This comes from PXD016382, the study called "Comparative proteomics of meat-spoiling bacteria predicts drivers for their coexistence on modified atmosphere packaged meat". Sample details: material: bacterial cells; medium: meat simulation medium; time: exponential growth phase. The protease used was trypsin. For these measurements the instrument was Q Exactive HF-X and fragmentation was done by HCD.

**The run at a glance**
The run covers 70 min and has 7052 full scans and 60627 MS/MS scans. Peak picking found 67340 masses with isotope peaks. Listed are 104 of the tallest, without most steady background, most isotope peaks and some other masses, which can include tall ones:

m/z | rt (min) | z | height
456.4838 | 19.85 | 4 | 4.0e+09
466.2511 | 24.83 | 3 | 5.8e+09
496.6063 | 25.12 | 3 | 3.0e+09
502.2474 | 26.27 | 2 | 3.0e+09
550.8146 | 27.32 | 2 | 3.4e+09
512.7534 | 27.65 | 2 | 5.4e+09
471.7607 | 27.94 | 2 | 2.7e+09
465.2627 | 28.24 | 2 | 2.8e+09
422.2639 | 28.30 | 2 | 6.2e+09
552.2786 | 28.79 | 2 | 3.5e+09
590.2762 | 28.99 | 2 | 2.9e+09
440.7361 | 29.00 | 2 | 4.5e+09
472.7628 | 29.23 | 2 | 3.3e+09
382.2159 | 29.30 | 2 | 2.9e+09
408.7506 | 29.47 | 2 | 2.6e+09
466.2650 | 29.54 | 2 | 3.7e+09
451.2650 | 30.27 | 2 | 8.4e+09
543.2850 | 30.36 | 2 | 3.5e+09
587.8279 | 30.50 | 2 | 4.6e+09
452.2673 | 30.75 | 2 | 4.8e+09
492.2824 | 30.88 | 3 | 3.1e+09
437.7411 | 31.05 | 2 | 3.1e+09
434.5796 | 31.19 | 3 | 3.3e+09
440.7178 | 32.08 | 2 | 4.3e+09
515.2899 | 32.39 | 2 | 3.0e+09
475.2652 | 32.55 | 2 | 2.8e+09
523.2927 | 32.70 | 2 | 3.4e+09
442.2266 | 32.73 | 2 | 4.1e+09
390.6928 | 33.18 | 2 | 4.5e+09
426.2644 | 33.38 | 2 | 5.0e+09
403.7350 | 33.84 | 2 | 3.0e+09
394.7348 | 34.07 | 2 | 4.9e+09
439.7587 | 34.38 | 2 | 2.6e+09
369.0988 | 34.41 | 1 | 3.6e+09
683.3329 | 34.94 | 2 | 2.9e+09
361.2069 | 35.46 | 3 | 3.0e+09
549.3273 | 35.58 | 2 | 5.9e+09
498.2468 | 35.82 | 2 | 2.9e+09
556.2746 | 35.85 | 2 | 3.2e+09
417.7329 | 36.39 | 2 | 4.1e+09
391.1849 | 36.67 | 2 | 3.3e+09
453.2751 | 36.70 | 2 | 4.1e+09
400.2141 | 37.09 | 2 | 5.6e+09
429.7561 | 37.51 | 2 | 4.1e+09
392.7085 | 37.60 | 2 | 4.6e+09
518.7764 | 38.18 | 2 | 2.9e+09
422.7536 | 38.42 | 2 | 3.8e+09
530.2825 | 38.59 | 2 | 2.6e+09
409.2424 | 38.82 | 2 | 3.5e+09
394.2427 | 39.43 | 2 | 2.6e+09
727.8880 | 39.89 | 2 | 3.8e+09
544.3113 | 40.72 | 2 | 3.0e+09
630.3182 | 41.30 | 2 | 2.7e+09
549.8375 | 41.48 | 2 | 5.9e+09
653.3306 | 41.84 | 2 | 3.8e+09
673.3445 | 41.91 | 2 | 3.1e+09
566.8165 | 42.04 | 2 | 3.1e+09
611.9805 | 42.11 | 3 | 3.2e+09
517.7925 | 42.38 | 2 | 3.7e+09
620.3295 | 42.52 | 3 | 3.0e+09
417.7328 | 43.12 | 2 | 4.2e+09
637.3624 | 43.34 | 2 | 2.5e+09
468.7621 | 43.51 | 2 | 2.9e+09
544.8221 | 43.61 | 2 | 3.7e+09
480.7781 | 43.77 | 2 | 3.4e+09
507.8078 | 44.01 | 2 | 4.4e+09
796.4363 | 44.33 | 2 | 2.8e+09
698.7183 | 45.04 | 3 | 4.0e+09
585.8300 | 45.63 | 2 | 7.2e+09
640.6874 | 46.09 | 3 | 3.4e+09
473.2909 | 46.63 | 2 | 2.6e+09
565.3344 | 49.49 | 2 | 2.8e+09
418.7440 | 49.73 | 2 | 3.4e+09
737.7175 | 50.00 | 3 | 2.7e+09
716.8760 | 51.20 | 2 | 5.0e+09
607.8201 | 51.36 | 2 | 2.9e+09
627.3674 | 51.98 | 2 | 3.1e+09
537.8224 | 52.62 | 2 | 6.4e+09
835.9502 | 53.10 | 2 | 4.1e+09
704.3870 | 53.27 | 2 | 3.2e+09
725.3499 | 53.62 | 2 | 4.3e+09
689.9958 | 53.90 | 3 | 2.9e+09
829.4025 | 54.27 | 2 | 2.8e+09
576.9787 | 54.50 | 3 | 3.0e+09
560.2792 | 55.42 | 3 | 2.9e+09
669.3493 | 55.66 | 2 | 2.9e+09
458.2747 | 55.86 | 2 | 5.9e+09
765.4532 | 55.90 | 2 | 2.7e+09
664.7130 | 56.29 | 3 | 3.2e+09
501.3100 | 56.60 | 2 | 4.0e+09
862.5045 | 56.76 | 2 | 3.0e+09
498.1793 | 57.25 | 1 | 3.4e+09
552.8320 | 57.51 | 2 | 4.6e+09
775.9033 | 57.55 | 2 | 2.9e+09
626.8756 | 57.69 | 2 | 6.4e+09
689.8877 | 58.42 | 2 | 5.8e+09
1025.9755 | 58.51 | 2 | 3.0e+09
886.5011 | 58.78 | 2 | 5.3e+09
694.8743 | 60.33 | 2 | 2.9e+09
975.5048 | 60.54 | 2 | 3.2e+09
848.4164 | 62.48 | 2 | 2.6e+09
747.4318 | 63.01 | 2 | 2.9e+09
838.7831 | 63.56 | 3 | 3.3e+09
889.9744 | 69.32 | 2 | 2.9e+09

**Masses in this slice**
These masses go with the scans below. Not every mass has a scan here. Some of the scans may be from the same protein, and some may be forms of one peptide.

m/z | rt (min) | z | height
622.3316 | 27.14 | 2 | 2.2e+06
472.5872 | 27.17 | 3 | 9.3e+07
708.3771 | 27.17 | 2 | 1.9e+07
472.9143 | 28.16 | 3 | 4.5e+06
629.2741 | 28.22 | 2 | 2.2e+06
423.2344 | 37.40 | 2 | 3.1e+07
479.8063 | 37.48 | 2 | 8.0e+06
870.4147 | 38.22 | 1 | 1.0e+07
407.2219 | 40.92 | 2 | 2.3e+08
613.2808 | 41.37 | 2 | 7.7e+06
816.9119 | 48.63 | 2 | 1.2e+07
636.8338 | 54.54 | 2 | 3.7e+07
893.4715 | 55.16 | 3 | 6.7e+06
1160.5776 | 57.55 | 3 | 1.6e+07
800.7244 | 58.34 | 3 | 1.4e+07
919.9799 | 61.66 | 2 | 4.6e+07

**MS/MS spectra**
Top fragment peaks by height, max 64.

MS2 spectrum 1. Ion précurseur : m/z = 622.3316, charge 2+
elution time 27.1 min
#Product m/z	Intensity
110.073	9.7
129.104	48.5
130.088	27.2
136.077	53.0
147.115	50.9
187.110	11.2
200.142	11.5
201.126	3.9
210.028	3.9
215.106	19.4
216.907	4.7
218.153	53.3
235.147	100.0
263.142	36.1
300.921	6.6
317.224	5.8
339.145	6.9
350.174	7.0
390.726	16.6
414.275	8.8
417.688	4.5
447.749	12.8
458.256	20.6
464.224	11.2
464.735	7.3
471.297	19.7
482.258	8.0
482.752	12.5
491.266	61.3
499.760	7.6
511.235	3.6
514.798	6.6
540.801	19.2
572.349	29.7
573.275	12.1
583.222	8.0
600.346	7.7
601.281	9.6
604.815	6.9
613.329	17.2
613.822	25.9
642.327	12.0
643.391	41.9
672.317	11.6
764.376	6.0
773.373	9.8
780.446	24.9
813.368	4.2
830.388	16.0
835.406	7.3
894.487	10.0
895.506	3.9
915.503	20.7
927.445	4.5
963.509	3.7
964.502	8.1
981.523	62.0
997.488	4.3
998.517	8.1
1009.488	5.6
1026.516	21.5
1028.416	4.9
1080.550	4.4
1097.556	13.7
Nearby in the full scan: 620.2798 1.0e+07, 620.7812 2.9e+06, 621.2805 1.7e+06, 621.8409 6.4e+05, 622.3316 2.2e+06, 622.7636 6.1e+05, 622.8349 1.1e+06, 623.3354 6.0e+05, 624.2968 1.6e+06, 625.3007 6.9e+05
Fragment matches:
* 147.115 = y1
* 218.153 = y2
* 317.224 = y3
* 414.275 = y4
* 471.297 = y5
* 572.349 = y6
* 643.391 = y7
* 780.446 = y8
* 390.726 = y8^2
* 894.487 = y9
* 447.749 = y9^2
* 981.523 = y10
* 491.266 = y10^2
* 540.801 = y11^2
* 263.142 = b2
* 350.174 = b3
* 601.281 = b5
* 672.317 = b6
* 773.373 = b7
* 830.388 = b8
* 927.445 = b9
* 464.224 = b9^2
* 1026.516 = b10
* 1097.556 = b11
* 129.104 = y1-H2O
* 130.088 = y1-NH3
* 200.142 = y2-H2O
* 201.126 = y2-NH3
* 963.509 = y10-H2O
* 964.502 = y10-NH3
* 482.258 = y10-H2O^2
* 482.752 = y10-NH3^2
* 813.368 = b8-NH3
* 1009.488 = b10-NH3
* 235.147 = a2
* 998.517 = a10
* 613.329 = precursor-H2O^2
* 613.822 = precursor-NH3^2
* 187.110 = int(VS)
* 339.145 = int(SNH)
* 110.073 = Imm-H
* 136.077 = Imm-Y
Top hit: YVSNHATGPVAK - 99%
Protein: HAD-IIB family hydrolase (KII88_08985, A0AB35G104)

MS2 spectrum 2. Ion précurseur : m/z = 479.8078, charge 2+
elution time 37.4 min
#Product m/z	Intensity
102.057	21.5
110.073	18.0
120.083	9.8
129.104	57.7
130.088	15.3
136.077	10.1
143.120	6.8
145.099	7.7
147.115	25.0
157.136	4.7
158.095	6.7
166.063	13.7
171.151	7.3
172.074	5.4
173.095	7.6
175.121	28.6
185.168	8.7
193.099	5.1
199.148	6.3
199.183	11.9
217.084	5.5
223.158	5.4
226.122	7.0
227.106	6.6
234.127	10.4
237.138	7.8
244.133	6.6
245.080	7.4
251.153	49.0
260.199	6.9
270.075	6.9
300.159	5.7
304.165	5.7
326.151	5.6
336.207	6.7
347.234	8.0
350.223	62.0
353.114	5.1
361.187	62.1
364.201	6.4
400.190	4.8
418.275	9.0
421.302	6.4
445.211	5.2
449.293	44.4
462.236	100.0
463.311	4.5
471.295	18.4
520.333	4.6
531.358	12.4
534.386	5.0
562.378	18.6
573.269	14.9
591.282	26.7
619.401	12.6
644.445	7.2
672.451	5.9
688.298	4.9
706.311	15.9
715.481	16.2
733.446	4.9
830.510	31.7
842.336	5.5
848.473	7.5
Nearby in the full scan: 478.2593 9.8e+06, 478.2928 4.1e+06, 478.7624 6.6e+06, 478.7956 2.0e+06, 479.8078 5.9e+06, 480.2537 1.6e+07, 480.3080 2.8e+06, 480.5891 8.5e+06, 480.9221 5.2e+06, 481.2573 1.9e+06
Fragment matches:
* 147.115 = y1
* 260.199 = y2
* 715.481 = y6
* 830.510 = y7
* 244.133 = b2
* 129.104 = y1-H2O
* 130.088 = y1-NH3
* 226.122 = b2-H2O
* 227.106 = b2-NH3
* 471.295 = precursor-NH3^2
Top hit: KDLIQTIK - 65%; or KDLDIVKK - 10%
Protein: Helix-turn-helix transcriptional regulator (RAK27_12895, A0AAW9K5S5, Carnobacterium maltaromaticum), if the peptide is right
Probable co-eluting peptide: IHVVLGNDETGER, charge 3, m/z 480.25; its peaks: y1 175.121, b2 251.153, y2 304.165, b3 350.223, y3 361.187, b4 449.293, y4 462.236, b5 562.378, y5 591.282, b6 619.401, y6 706.311, b7 733.446, b8 848.473

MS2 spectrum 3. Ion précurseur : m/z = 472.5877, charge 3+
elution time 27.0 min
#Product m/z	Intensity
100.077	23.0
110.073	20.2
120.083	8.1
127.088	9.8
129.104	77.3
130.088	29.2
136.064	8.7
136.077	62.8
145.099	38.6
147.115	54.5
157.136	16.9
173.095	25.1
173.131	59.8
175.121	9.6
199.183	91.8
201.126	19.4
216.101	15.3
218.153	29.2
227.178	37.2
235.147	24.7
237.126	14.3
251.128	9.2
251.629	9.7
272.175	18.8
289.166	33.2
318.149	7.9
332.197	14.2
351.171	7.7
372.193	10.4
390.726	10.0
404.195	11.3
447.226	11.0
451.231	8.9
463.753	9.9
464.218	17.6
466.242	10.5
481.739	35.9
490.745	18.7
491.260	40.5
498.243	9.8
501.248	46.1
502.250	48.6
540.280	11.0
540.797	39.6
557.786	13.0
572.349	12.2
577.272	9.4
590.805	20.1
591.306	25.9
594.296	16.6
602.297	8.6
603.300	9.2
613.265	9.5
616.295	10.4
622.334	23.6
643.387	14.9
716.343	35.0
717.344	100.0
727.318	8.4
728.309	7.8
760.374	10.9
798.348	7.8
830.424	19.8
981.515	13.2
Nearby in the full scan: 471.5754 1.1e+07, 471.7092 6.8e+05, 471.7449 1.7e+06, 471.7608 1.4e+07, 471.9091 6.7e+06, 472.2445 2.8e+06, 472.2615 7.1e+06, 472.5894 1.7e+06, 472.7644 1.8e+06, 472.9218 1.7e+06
Against scan 1, the neutral mass is about 172.09 Da heavier. The peaks in common include that scan's y1, y2, y6, y7, y8^2, y10, y10^2 and y11^2.
Fragment matches:
* 147.115 = y1
* 218.153 = y2
* 572.349 = y6
* 643.387 = y7
* 390.726 = y8^2
* 981.515 = y10
* 491.260 = y10^2
* 540.797 = y11^2
* 622.334 = y12^2
* 173.095 = b2
* 129.104 = y1-H2O
* 130.088 = y1-NH3
* 201.126 = y2-NH3
* 318.149 = b3-H2O
* 590.805 = b12-H2O^2
* 145.099 = a2
* 464.218 = int(YVSN)
* 110.073 = Imm-H
* 136.077 = Imm-Y
* 591.306 = b12-H2O^2+i
Top hit: ATYVSNHATGPVAK - 99%
Protein: HAD-IIB family hydrolase (KII88_08985, A0AB35G104)
Probable co-eluting peptide: IITNPDGGR, charge 2, m/z 471.76; its peaks: y1 175.121, b2 227.178, y3 289.166, y4 404.195, y5 501.248, y7 716.343

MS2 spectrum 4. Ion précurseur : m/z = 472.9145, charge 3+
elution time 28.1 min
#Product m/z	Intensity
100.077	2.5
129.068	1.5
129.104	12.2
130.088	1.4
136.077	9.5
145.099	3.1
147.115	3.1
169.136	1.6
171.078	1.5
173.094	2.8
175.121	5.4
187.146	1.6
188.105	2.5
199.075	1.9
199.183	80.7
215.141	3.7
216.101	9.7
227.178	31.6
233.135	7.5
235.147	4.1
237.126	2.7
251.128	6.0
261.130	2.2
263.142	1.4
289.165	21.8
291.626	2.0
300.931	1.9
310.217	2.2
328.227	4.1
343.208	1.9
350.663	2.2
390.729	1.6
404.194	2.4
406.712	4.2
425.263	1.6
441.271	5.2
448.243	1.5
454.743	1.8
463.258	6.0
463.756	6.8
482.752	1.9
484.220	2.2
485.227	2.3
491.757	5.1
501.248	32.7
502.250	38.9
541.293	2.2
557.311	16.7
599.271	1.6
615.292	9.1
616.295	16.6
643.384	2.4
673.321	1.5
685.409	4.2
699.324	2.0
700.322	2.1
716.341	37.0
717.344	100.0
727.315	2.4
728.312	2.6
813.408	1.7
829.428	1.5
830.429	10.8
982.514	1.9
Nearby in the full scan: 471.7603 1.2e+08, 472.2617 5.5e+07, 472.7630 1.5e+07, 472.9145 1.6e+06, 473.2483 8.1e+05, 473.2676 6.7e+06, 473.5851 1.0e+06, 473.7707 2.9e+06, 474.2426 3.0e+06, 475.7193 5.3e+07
Against scan 3, this peptide measures about 0.98 Da heavier. The peaks in common include scan 3's b2, y1, y7 and y8^2. Moved by the same mass, divided by the ion's charge: scan 3's y10 to 982.514, y10^2 to 491.757, y11^2 to 541.293.
Fragment matches:
* 147.115 = y1
* 643.384 = y7
* 390.729 = y8^2
* 448.243 = y9^2
* 982.514 = y10
* 491.757 = y10^2
* 541.293 = y11^2
* 173.094 = b2
* 129.104 = y1-H2O
* 130.088 = y1-NH3
* 482.752 = y10-H2O^2
* 145.099 = a2
* 136.077 = Imm-Y
Top hit: ATYVSN(+0.98)HATGPVAK - 85%
Protein: HAD-IIB family hydrolase (KII88_08985, A0AB35G104)

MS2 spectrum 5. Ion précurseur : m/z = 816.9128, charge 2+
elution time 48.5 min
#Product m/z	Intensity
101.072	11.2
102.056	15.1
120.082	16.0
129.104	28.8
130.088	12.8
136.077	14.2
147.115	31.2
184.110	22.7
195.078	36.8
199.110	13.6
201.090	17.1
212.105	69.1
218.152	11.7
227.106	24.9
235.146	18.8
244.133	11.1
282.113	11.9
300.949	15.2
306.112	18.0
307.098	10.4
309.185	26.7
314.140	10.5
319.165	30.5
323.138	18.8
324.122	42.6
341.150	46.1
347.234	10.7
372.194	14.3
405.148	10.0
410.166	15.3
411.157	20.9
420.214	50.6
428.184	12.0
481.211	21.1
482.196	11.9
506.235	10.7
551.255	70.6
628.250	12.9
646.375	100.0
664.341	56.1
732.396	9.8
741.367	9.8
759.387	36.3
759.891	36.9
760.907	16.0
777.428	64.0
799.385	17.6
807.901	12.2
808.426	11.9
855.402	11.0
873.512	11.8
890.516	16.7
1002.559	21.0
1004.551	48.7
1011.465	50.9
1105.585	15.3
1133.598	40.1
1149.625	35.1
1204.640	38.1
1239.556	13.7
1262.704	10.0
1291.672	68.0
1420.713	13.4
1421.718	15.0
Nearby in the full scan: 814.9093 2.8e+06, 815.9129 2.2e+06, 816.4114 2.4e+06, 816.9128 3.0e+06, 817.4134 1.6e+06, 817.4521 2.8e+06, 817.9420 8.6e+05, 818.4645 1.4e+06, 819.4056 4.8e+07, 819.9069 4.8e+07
Fragment matches:
* 147.115 = y1
* 319.165 = y3
* 420.214 = y4
* 551.255 = y5
* 664.341 = y6
* 777.428 = y7
* 890.516 = y8
* 1004.551 = y9
* 1133.598 = y10
* 1204.640 = y11
* 1291.672 = y12
* 1420.713 = y13
* 759.387 = y14^2
* 212.105 = b2
* 341.150 = b3
* 428.184 = b4
* 855.402 = b8
* 129.104 = y1-H2O
* 130.088 = y1-NH3
* 244.133 = y2-H2O
* 195.078 = b2-NH3
* 323.138 = b3-H2O
* 324.122 = b3-NH3
* 411.157 = b4-NH3
* 481.211 = b5-H2O
* 482.196 = b5-NH3
* 184.110 = a2
* 807.901 = precursor-NH3^2
* 199.110 = int(PE-CO)
* 201.090 = int(AE)
* 227.106 = int(PE)
* 314.140 = int(PES)
* 405.148 = int(MTGD)
* 102.056 = Imm-E
* 759.891 = y14^2+i
* 1421.718 = y13+i
Top hit: NPESAENIIIMTGDK selected as M+1 - 99%
Protein: HAD-IIB family hydrolase (KII88_08985, A0AB35G104)

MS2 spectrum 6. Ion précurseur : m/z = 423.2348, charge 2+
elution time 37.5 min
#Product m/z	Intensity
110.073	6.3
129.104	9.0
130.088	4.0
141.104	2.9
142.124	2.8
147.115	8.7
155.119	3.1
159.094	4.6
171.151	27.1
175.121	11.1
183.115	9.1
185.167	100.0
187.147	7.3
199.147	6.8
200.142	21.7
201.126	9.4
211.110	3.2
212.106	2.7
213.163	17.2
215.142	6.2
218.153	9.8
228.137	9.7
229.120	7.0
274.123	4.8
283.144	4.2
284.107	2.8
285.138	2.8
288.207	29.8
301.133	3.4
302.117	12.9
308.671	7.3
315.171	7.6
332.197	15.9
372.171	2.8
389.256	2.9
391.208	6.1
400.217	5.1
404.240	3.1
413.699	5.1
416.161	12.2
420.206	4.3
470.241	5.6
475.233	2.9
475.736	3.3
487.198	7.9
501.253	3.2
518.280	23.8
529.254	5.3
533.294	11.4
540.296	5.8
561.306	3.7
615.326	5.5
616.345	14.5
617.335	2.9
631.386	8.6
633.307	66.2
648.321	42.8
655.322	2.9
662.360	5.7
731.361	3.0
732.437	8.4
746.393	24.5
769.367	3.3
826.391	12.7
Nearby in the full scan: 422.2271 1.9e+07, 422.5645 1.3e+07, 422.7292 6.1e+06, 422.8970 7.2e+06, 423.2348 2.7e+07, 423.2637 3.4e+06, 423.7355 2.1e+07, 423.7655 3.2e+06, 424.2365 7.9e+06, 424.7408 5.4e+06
Fragment matches:
* 147.115 = y1
* 218.153 = y2
* 332.197 = y3
* 518.280 = y4
* 633.307 = y5
* 746.393 = y6
* 213.163 = b2
* 129.104 = y1-H2O
* 130.088 = y1-NH3
* 200.142 = y2-H2O
* 201.126 = y2-NH3
* 315.171 = y3-NH3
* 501.253 = y4-NH3
* 185.167 = a2
* 229.120 = int(ID)
* 274.123 = int(DW-CO)
* 301.133 = int(WN)
* 302.117 = int(DW)
* 372.171 = int(WNA)
* 416.161 = int(DWN)
* 487.198 = int(DWNA)
* 159.094 = Imm-W
Top hit: VIDWNAK - 99%
Protein: HAD-IIB family hydrolase (KII88_08985, A0AB35G104)

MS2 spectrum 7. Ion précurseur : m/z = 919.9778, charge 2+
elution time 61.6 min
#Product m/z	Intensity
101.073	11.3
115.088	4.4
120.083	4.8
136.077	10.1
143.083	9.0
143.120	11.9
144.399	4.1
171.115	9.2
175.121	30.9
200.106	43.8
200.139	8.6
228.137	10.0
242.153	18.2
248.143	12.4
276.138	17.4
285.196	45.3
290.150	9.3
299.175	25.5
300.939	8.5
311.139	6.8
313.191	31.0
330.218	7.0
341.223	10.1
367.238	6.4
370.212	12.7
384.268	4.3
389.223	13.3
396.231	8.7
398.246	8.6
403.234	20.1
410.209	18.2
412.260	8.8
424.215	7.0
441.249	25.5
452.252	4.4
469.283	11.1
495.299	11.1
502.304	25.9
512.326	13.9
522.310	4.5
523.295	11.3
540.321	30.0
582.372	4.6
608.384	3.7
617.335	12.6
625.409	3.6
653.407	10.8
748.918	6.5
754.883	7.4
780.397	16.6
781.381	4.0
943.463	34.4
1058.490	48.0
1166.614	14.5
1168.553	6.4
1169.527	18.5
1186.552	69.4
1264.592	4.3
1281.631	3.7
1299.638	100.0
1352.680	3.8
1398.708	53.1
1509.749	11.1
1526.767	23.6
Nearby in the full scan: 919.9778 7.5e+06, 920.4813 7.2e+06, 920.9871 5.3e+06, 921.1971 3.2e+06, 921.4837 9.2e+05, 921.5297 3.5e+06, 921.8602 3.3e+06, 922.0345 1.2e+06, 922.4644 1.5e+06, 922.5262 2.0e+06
Fragment matches:
* 175.121 = y1
* 290.150 = y2
* 403.234 = y3
* 502.304 = y4
* 617.335 = y5
* 780.397 = y6
* 943.463 = y7
* 1058.490 = y8
* 1186.552 = y9
* 1299.638 = y10
* 1398.708 = y11
* 1526.767 = y12
* 143.083 = b2
* 200.106 = b3
* 313.191 = b4
* 441.249 = b5
* 540.321 = b6
* 653.407 = b7
* 1169.527 = y9-NH3
* 1281.631 = y10-H2O
* 1509.749 = y12-NH3
* 754.883 = y12-H2O^2
* 522.310 = b6-H2O
* 523.295 = b6-NH3
* 115.088 = a2
* 285.196 = a4
* 512.326 = a6
* 625.409 = a7
* 143.120 = int(GL-CO)
* 171.115 = int(GL)
* 228.137 = int(QV)
* 242.153 = int(LQ)
* 299.175 = int(GLQ)
* 341.223 = int(LQV)
* 370.212 = int(AGLQ)
* 398.246 = int(GLQV)
* 469.283 = int(QVLQ)
* 101.073 = Imm-Q
* 136.077 = Imm-Y
Top hit: AAGLQVLQDYYDVLDR - 99%
Protein: HAD-IIB family hydrolase (KII88_08985, A0AB35G104)

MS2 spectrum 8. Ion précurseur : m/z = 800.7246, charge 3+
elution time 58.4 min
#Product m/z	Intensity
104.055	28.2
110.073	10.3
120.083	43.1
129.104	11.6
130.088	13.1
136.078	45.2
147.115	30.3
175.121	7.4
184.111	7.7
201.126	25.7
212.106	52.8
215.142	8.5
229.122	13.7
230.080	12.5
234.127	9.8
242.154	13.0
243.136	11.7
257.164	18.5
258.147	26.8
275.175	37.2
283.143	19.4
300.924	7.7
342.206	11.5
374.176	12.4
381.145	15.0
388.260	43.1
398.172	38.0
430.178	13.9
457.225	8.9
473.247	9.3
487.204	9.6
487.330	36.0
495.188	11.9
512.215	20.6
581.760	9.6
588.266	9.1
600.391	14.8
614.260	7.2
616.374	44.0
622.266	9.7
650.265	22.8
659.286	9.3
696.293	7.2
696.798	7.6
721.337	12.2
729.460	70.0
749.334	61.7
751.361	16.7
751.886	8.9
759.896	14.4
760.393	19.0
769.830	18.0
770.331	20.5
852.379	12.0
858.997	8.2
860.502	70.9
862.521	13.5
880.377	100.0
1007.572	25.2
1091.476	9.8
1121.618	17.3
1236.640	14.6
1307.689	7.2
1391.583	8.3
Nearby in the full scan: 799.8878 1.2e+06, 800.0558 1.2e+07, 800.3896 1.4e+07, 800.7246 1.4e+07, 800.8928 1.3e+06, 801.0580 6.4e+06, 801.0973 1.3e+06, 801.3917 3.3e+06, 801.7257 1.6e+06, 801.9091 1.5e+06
Fragment matches:
* 147.115 = y1
* 275.175 = y2
* 388.260 = y3
* 487.330 = y4
* 616.374 = y5
* 729.460 = y6
* 860.502 = y7
* 1007.572 = y8
* 1121.618 = y9
* 1236.640 = y10
* 1307.689 = y11
* 759.896 = y13^2
* 430.178 = b3
* 487.204 = b4
* 650.265 = b5
* 749.334 = b6
* 880.377 = b7
* 1091.476 = b9
* 581.760 = b10^2
* 1391.583 = b12
* 696.293 = b12^2
* 769.830 = b13^2
* 129.104 = y1-H2O
* 130.088 = y1-NH3
* 257.164 = y2-H2O
* 258.147 = y2-NH3
* 622.266 = a5
* 721.337 = a6
* 852.379 = a7
* 184.111 = int(PN-CO)
* 201.126 = int(EV-CO)
* 212.106 = int(PN)
* 215.142 = int(LE-CO)
* 229.122 = int(EV)
* 230.080 = int(DN)
* 242.154 = int(IQ)
* 243.136 = int(LE)
* 283.143 = int(PNA)
* 342.206 = int(LEV)
* 374.176 = int(MLE)
* 398.172 = int(PNAD)
* 457.225 = int(HGYV)
* 473.247 = int(MLEV)
* 512.215 = int(PNADN)
* 659.286 = int(PNADNF)
* 104.055 = Imm-M
* 110.073 = Imm-H
* 120.083 = Imm-F
* 136.078 = Imm-Y
* 696.798 = b12^2+i
* 760.393 = y13^2+i
* 770.331 = b13^2+i
Top hit: YEHGYVMPNADNFMLEVIQK selected as M+2 - 99%
Protein: HAD-IIB family hydrolase (KII88_08985, A0AB35G104)

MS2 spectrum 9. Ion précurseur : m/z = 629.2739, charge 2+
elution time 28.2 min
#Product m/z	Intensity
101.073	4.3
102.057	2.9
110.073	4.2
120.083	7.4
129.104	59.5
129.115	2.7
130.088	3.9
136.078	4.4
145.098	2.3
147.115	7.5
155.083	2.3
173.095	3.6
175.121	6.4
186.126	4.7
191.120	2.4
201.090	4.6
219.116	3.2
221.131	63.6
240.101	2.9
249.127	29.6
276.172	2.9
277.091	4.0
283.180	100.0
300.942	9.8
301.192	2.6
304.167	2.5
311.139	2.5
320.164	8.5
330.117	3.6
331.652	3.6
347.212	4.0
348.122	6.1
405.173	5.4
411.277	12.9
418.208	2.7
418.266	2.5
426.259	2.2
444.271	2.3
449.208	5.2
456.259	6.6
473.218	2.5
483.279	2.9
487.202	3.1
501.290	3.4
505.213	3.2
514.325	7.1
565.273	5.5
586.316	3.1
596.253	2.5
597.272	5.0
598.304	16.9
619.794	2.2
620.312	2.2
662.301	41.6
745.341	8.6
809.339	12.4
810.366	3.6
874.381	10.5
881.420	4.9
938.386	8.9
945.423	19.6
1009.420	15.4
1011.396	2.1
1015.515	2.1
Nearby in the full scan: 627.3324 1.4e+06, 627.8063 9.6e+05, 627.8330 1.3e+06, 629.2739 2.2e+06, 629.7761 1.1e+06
Fragment matches:
* 175.121 = y1
* 304.167 = y2
* 418.208 = y3
* 662.301 = y5
* 331.652 = y5^2
* 809.339 = y6
* 405.173 = y6^2
* 938.386 = y7
* 1009.420 = y8
* 505.213 = y8^2
* 249.127 = b2
* 320.164 = b3
* 449.208 = b4
* 598.304 = y5-CH4SO
* 745.341 = y6-CH4SO
* 874.381 = y7-CH4SO
* 945.423 = y8-CH4SO
* 473.218 = y8-CH4SO^2
* 221.131 = a2
* 597.272 = precursor-CH4SO^2
* 102.057 = Imm-E
* 120.083 = Imm-F
* 129.115 = Imm-R
Top hit: TFAEM(+15.99)PM(+15.99)NER - 99%
Protein: Non-canonical purine NTP pyrophosphatase (KII88_06300, A0AB35G085)

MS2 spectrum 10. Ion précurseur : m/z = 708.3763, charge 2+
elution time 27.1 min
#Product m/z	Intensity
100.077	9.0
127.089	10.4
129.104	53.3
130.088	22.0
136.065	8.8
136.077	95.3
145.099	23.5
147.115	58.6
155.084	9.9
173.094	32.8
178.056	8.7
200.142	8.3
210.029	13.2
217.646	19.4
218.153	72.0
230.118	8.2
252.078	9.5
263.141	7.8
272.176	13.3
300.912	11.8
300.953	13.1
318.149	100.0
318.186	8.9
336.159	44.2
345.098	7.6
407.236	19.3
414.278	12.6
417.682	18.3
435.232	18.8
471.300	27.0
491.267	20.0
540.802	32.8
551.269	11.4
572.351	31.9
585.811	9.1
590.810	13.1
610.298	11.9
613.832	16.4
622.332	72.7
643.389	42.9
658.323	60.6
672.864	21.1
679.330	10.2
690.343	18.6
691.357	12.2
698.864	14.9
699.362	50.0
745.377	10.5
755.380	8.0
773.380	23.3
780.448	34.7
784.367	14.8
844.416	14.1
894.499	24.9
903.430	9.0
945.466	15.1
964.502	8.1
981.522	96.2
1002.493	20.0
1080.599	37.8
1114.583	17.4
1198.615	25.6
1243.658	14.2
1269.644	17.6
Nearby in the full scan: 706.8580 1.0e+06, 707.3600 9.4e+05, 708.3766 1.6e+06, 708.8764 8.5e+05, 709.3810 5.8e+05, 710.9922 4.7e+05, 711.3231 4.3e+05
Same neutral mass as scan 3, in a different charge state and at about the same time. The peaks in common include that scan's y1, y2, y6, y7, y10, y10^2, y11^2 and y12^2.
Fragment matches:
* 147.115 = y1
* 218.153 = y2
* 414.278 = y4
* 471.300 = y5
* 572.351 = y6
* 643.389 = y7
* 780.448 = y8
* 894.499 = y9
* 981.522 = y10
* 491.267 = y10^2
* 1080.599 = y11
* 540.802 = y11^2
* 1243.658 = y12
* 622.332 = y12^2
* 672.864 = y13^2
* 173.094 = b2
* 336.159 = b3
* 435.232 = b4
* 773.380 = b7
* 844.416 = b8
* 945.466 = b9
* 1002.493 = b10
* 1198.615 = b12
* 1269.644 = b13
* 129.104 = y1-H2O
* 130.088 = y1-NH3
* 200.142 = y2-H2O
* 964.502 = y10-NH3
* 155.084 = b2-H2O
* 318.149 = b3-H2O
* 590.810 = b12-H2O^2
* 145.099 = a2
* 407.236 = a4
* 745.377 = a7
* 230.118 = int(ATG)
* 263.141 = int(YV)
* 136.077 = Imm-Y
Top hit: ATYVSNHATGPVAK - 99%
Protein: HAD-IIB family hydrolase (KII88_08985, A0AB35G104)

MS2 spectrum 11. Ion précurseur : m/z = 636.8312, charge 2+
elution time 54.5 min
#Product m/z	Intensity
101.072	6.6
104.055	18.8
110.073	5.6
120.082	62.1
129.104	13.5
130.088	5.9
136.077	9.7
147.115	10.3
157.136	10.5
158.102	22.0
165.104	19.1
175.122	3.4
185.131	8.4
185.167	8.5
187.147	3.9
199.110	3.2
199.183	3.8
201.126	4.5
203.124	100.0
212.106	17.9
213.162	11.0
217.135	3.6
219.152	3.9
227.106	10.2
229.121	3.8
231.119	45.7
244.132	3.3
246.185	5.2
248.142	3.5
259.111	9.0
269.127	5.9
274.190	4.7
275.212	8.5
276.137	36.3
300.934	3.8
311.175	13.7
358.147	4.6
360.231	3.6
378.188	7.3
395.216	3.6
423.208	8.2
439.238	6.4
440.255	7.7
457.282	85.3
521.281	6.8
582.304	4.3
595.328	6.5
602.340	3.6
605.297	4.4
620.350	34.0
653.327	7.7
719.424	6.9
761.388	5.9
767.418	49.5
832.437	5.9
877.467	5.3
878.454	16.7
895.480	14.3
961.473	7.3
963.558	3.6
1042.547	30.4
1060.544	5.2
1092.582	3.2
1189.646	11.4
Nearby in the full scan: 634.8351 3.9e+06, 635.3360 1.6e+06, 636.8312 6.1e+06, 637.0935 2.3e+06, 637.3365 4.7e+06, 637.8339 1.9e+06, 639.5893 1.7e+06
Fragment matches:
* 147.115 = y1
* 246.185 = y2
* 360.231 = y3
* 457.282 = y4
* 620.350 = y5
* 767.418 = y6
* 895.480 = y7
* 1042.547 = y8
* 231.119 = b2
* 378.188 = b3
* 653.327 = b5
* 129.104 = y1-H2O
* 130.088 = y1-NH3
* 440.255 = y4-NH3
* 878.454 = y7-NH3
* 203.124 = a2
* 212.106 = int(PN)
* 248.142 = int(FQ-CO)
* 276.137 = int(FQ)
* 311.175 = int(PNV)
* 423.208 = int(FQF)
* 101.072 = Imm-Q
* 104.055 = Imm-M
* 120.082 = Imm-F
* 136.077 = Imm-Y
Top hit: MVFQFYPNVK - 99%
Protein: HAD-IIB family hydrolase (KII88_08985, A0AB35G104)

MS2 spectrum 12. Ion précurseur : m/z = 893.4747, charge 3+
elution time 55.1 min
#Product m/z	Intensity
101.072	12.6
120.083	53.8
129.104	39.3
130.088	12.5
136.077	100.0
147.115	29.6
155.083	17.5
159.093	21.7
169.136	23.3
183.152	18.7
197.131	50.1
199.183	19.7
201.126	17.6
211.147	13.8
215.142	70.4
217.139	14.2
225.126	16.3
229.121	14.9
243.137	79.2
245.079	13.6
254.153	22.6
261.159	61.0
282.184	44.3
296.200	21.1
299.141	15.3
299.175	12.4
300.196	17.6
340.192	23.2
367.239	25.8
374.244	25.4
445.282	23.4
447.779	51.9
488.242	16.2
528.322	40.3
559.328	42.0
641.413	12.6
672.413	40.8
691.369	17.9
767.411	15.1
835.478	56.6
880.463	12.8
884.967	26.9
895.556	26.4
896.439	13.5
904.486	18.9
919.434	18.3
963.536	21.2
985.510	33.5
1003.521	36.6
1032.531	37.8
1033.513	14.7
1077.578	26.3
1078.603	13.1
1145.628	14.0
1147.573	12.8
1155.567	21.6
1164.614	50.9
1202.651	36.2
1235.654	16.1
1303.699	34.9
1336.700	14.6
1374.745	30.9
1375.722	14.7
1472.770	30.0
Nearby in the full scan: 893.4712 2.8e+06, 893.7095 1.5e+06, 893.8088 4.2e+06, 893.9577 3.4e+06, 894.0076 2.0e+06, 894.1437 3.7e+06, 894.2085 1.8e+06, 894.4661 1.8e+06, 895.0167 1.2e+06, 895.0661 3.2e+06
Fragment matches:
* 147.115 = y1
* 261.159 = y2
* 374.244 = y3
* 445.282 = y4
* 559.328 = y5
* 672.413 = y6
* 835.478 = y7
* 963.536 = y8
* 1077.578 = y9
* 1164.614 = y10
* 1235.654 = y11
* 1336.700 = y12
* 243.137 = b2
* 1003.521 = b8
* 129.104 = y1-H2O
* 130.088 = y1-NH3
* 225.126 = b2-H2O
* 985.510 = b8-H2O
* 215.142 = a2
* 183.152 = int(PI-CO)
* 201.126 = int(ID-CO)
* 211.147 = int(PI)
* 229.121 = int(ID)
* 245.079 = int(DE)
* 299.175 = int(LNA)
* 340.192 = int(PIE)
* 101.072 = Imm-Q
* 120.083 = Imm-F
* 136.077 = Imm-Y
Top hit: ELIDEQKFPIETASNQYLNALNK - 99%
Protein: Non-canonical purine NTP pyrophosphatase (KII88_06300, A0AB35G085)

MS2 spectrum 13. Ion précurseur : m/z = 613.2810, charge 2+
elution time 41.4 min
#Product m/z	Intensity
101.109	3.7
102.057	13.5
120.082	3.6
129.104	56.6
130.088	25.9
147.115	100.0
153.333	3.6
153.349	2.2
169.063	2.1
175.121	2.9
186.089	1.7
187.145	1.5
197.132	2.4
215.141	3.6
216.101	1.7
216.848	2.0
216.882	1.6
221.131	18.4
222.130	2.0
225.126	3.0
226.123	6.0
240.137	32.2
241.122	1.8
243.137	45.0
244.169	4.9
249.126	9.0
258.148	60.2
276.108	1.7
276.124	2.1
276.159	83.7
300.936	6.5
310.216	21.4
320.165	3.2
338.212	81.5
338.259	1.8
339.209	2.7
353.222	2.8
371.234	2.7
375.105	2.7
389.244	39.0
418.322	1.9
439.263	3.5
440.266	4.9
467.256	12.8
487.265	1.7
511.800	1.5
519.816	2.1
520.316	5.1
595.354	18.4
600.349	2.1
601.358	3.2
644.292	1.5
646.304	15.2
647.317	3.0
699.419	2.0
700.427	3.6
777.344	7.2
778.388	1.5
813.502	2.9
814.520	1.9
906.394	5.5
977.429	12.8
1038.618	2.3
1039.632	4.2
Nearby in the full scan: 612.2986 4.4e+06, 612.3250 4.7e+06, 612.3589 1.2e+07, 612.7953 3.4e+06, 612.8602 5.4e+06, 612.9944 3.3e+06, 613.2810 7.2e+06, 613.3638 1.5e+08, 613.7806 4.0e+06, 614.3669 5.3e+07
Against scan 9, this peptide measures about 31.99 Da lighter. The peaks in common include that scan's b2, b3 and y1. Shifted by that mass: that scan's y6 to 777.344, y7 to 906.394, y8 to 977.429.
Fragment matches:
* 175.121 = y1
* 646.304 = y5
* 777.344 = y6
* 906.394 = y7
* 977.429 = y8
* 249.126 = b2
* 320.165 = b3
* 221.131 = a2
* 102.057 = Imm-E
* 120.082 = Imm-F
Top hit: TFAEMPMNER - 90%
Protein: Non-canonical purine NTP pyrophosphatase (KII88_06300, A0AB35G085)

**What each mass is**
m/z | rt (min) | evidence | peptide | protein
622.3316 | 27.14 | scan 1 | YVSNHATGPVAK | HAD-IIB family hydrolase (A0AB35G104)
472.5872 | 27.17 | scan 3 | ATYVSNHATGPVAK | HAD-IIB family hydrolase (A0AB35G104)
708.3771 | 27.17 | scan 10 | ATYVSNHATGPVAK | HAD-IIB family hydrolase (A0AB35G104)
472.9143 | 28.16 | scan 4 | ATYVSN(+0.98)HATGPVAK | HAD-IIB family hydrolase (A0AB35G104)
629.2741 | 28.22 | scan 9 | TFAEM(+15.99)PM(+15.99)NER | Non-canonical purine NTP pyrophosphatase (A0AB35G085)
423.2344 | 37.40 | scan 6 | VIDWNAK | HAD-IIB family hydrolase (A0AB35G104)
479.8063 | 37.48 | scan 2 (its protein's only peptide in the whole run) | KDLIQTIK (uncertain) | Helix-turn-helix transcriptional regulator (A0AAW9K5S5), if the peptide is right (rests on one peptide)
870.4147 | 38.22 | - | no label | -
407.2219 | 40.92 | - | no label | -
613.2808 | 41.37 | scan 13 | TFAEMPMNER | Non-canonical purine NTP pyrophosphatase (A0AB35G085)
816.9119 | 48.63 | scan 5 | NPESAENIIIMTGDK selected as M+1 | HAD-IIB family hydrolase (A0AB35G104)
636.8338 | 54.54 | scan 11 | MVFQFYPNVK | HAD-IIB family hydrolase (A0AB35G104)
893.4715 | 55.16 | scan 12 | ELIDEQKFPIETASNQYLNALNK | Non-canonical purine NTP pyrophosphatase (A0AB35G085)
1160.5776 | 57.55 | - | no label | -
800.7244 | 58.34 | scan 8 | YEHGYVMPNADNFMLEVIQK selected as M+2 | HAD-IIB family hydrolase (A0AB35G104)
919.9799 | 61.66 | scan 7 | AAGLQVLQDYYDVLDR | HAD-IIB family hydrolase (A0AB35G104)

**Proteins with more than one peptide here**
- Scans 1, 3, 4, 5, 6, 7, 8, 10 and 11: 7 peptides of HAD-IIB family hydrolase (KII88_08985, A0AB35G104). These scans cover residues 95-140, 199-214 and 232-251 of its 272 residues.
- Scans 9, 12 and 13: 2 peptides of Non-canonical purine NTP pyrophosphatase (KII88_06300, A0AB35G085). These scans cover residues 34-56 and 169-178 of its 199 residues.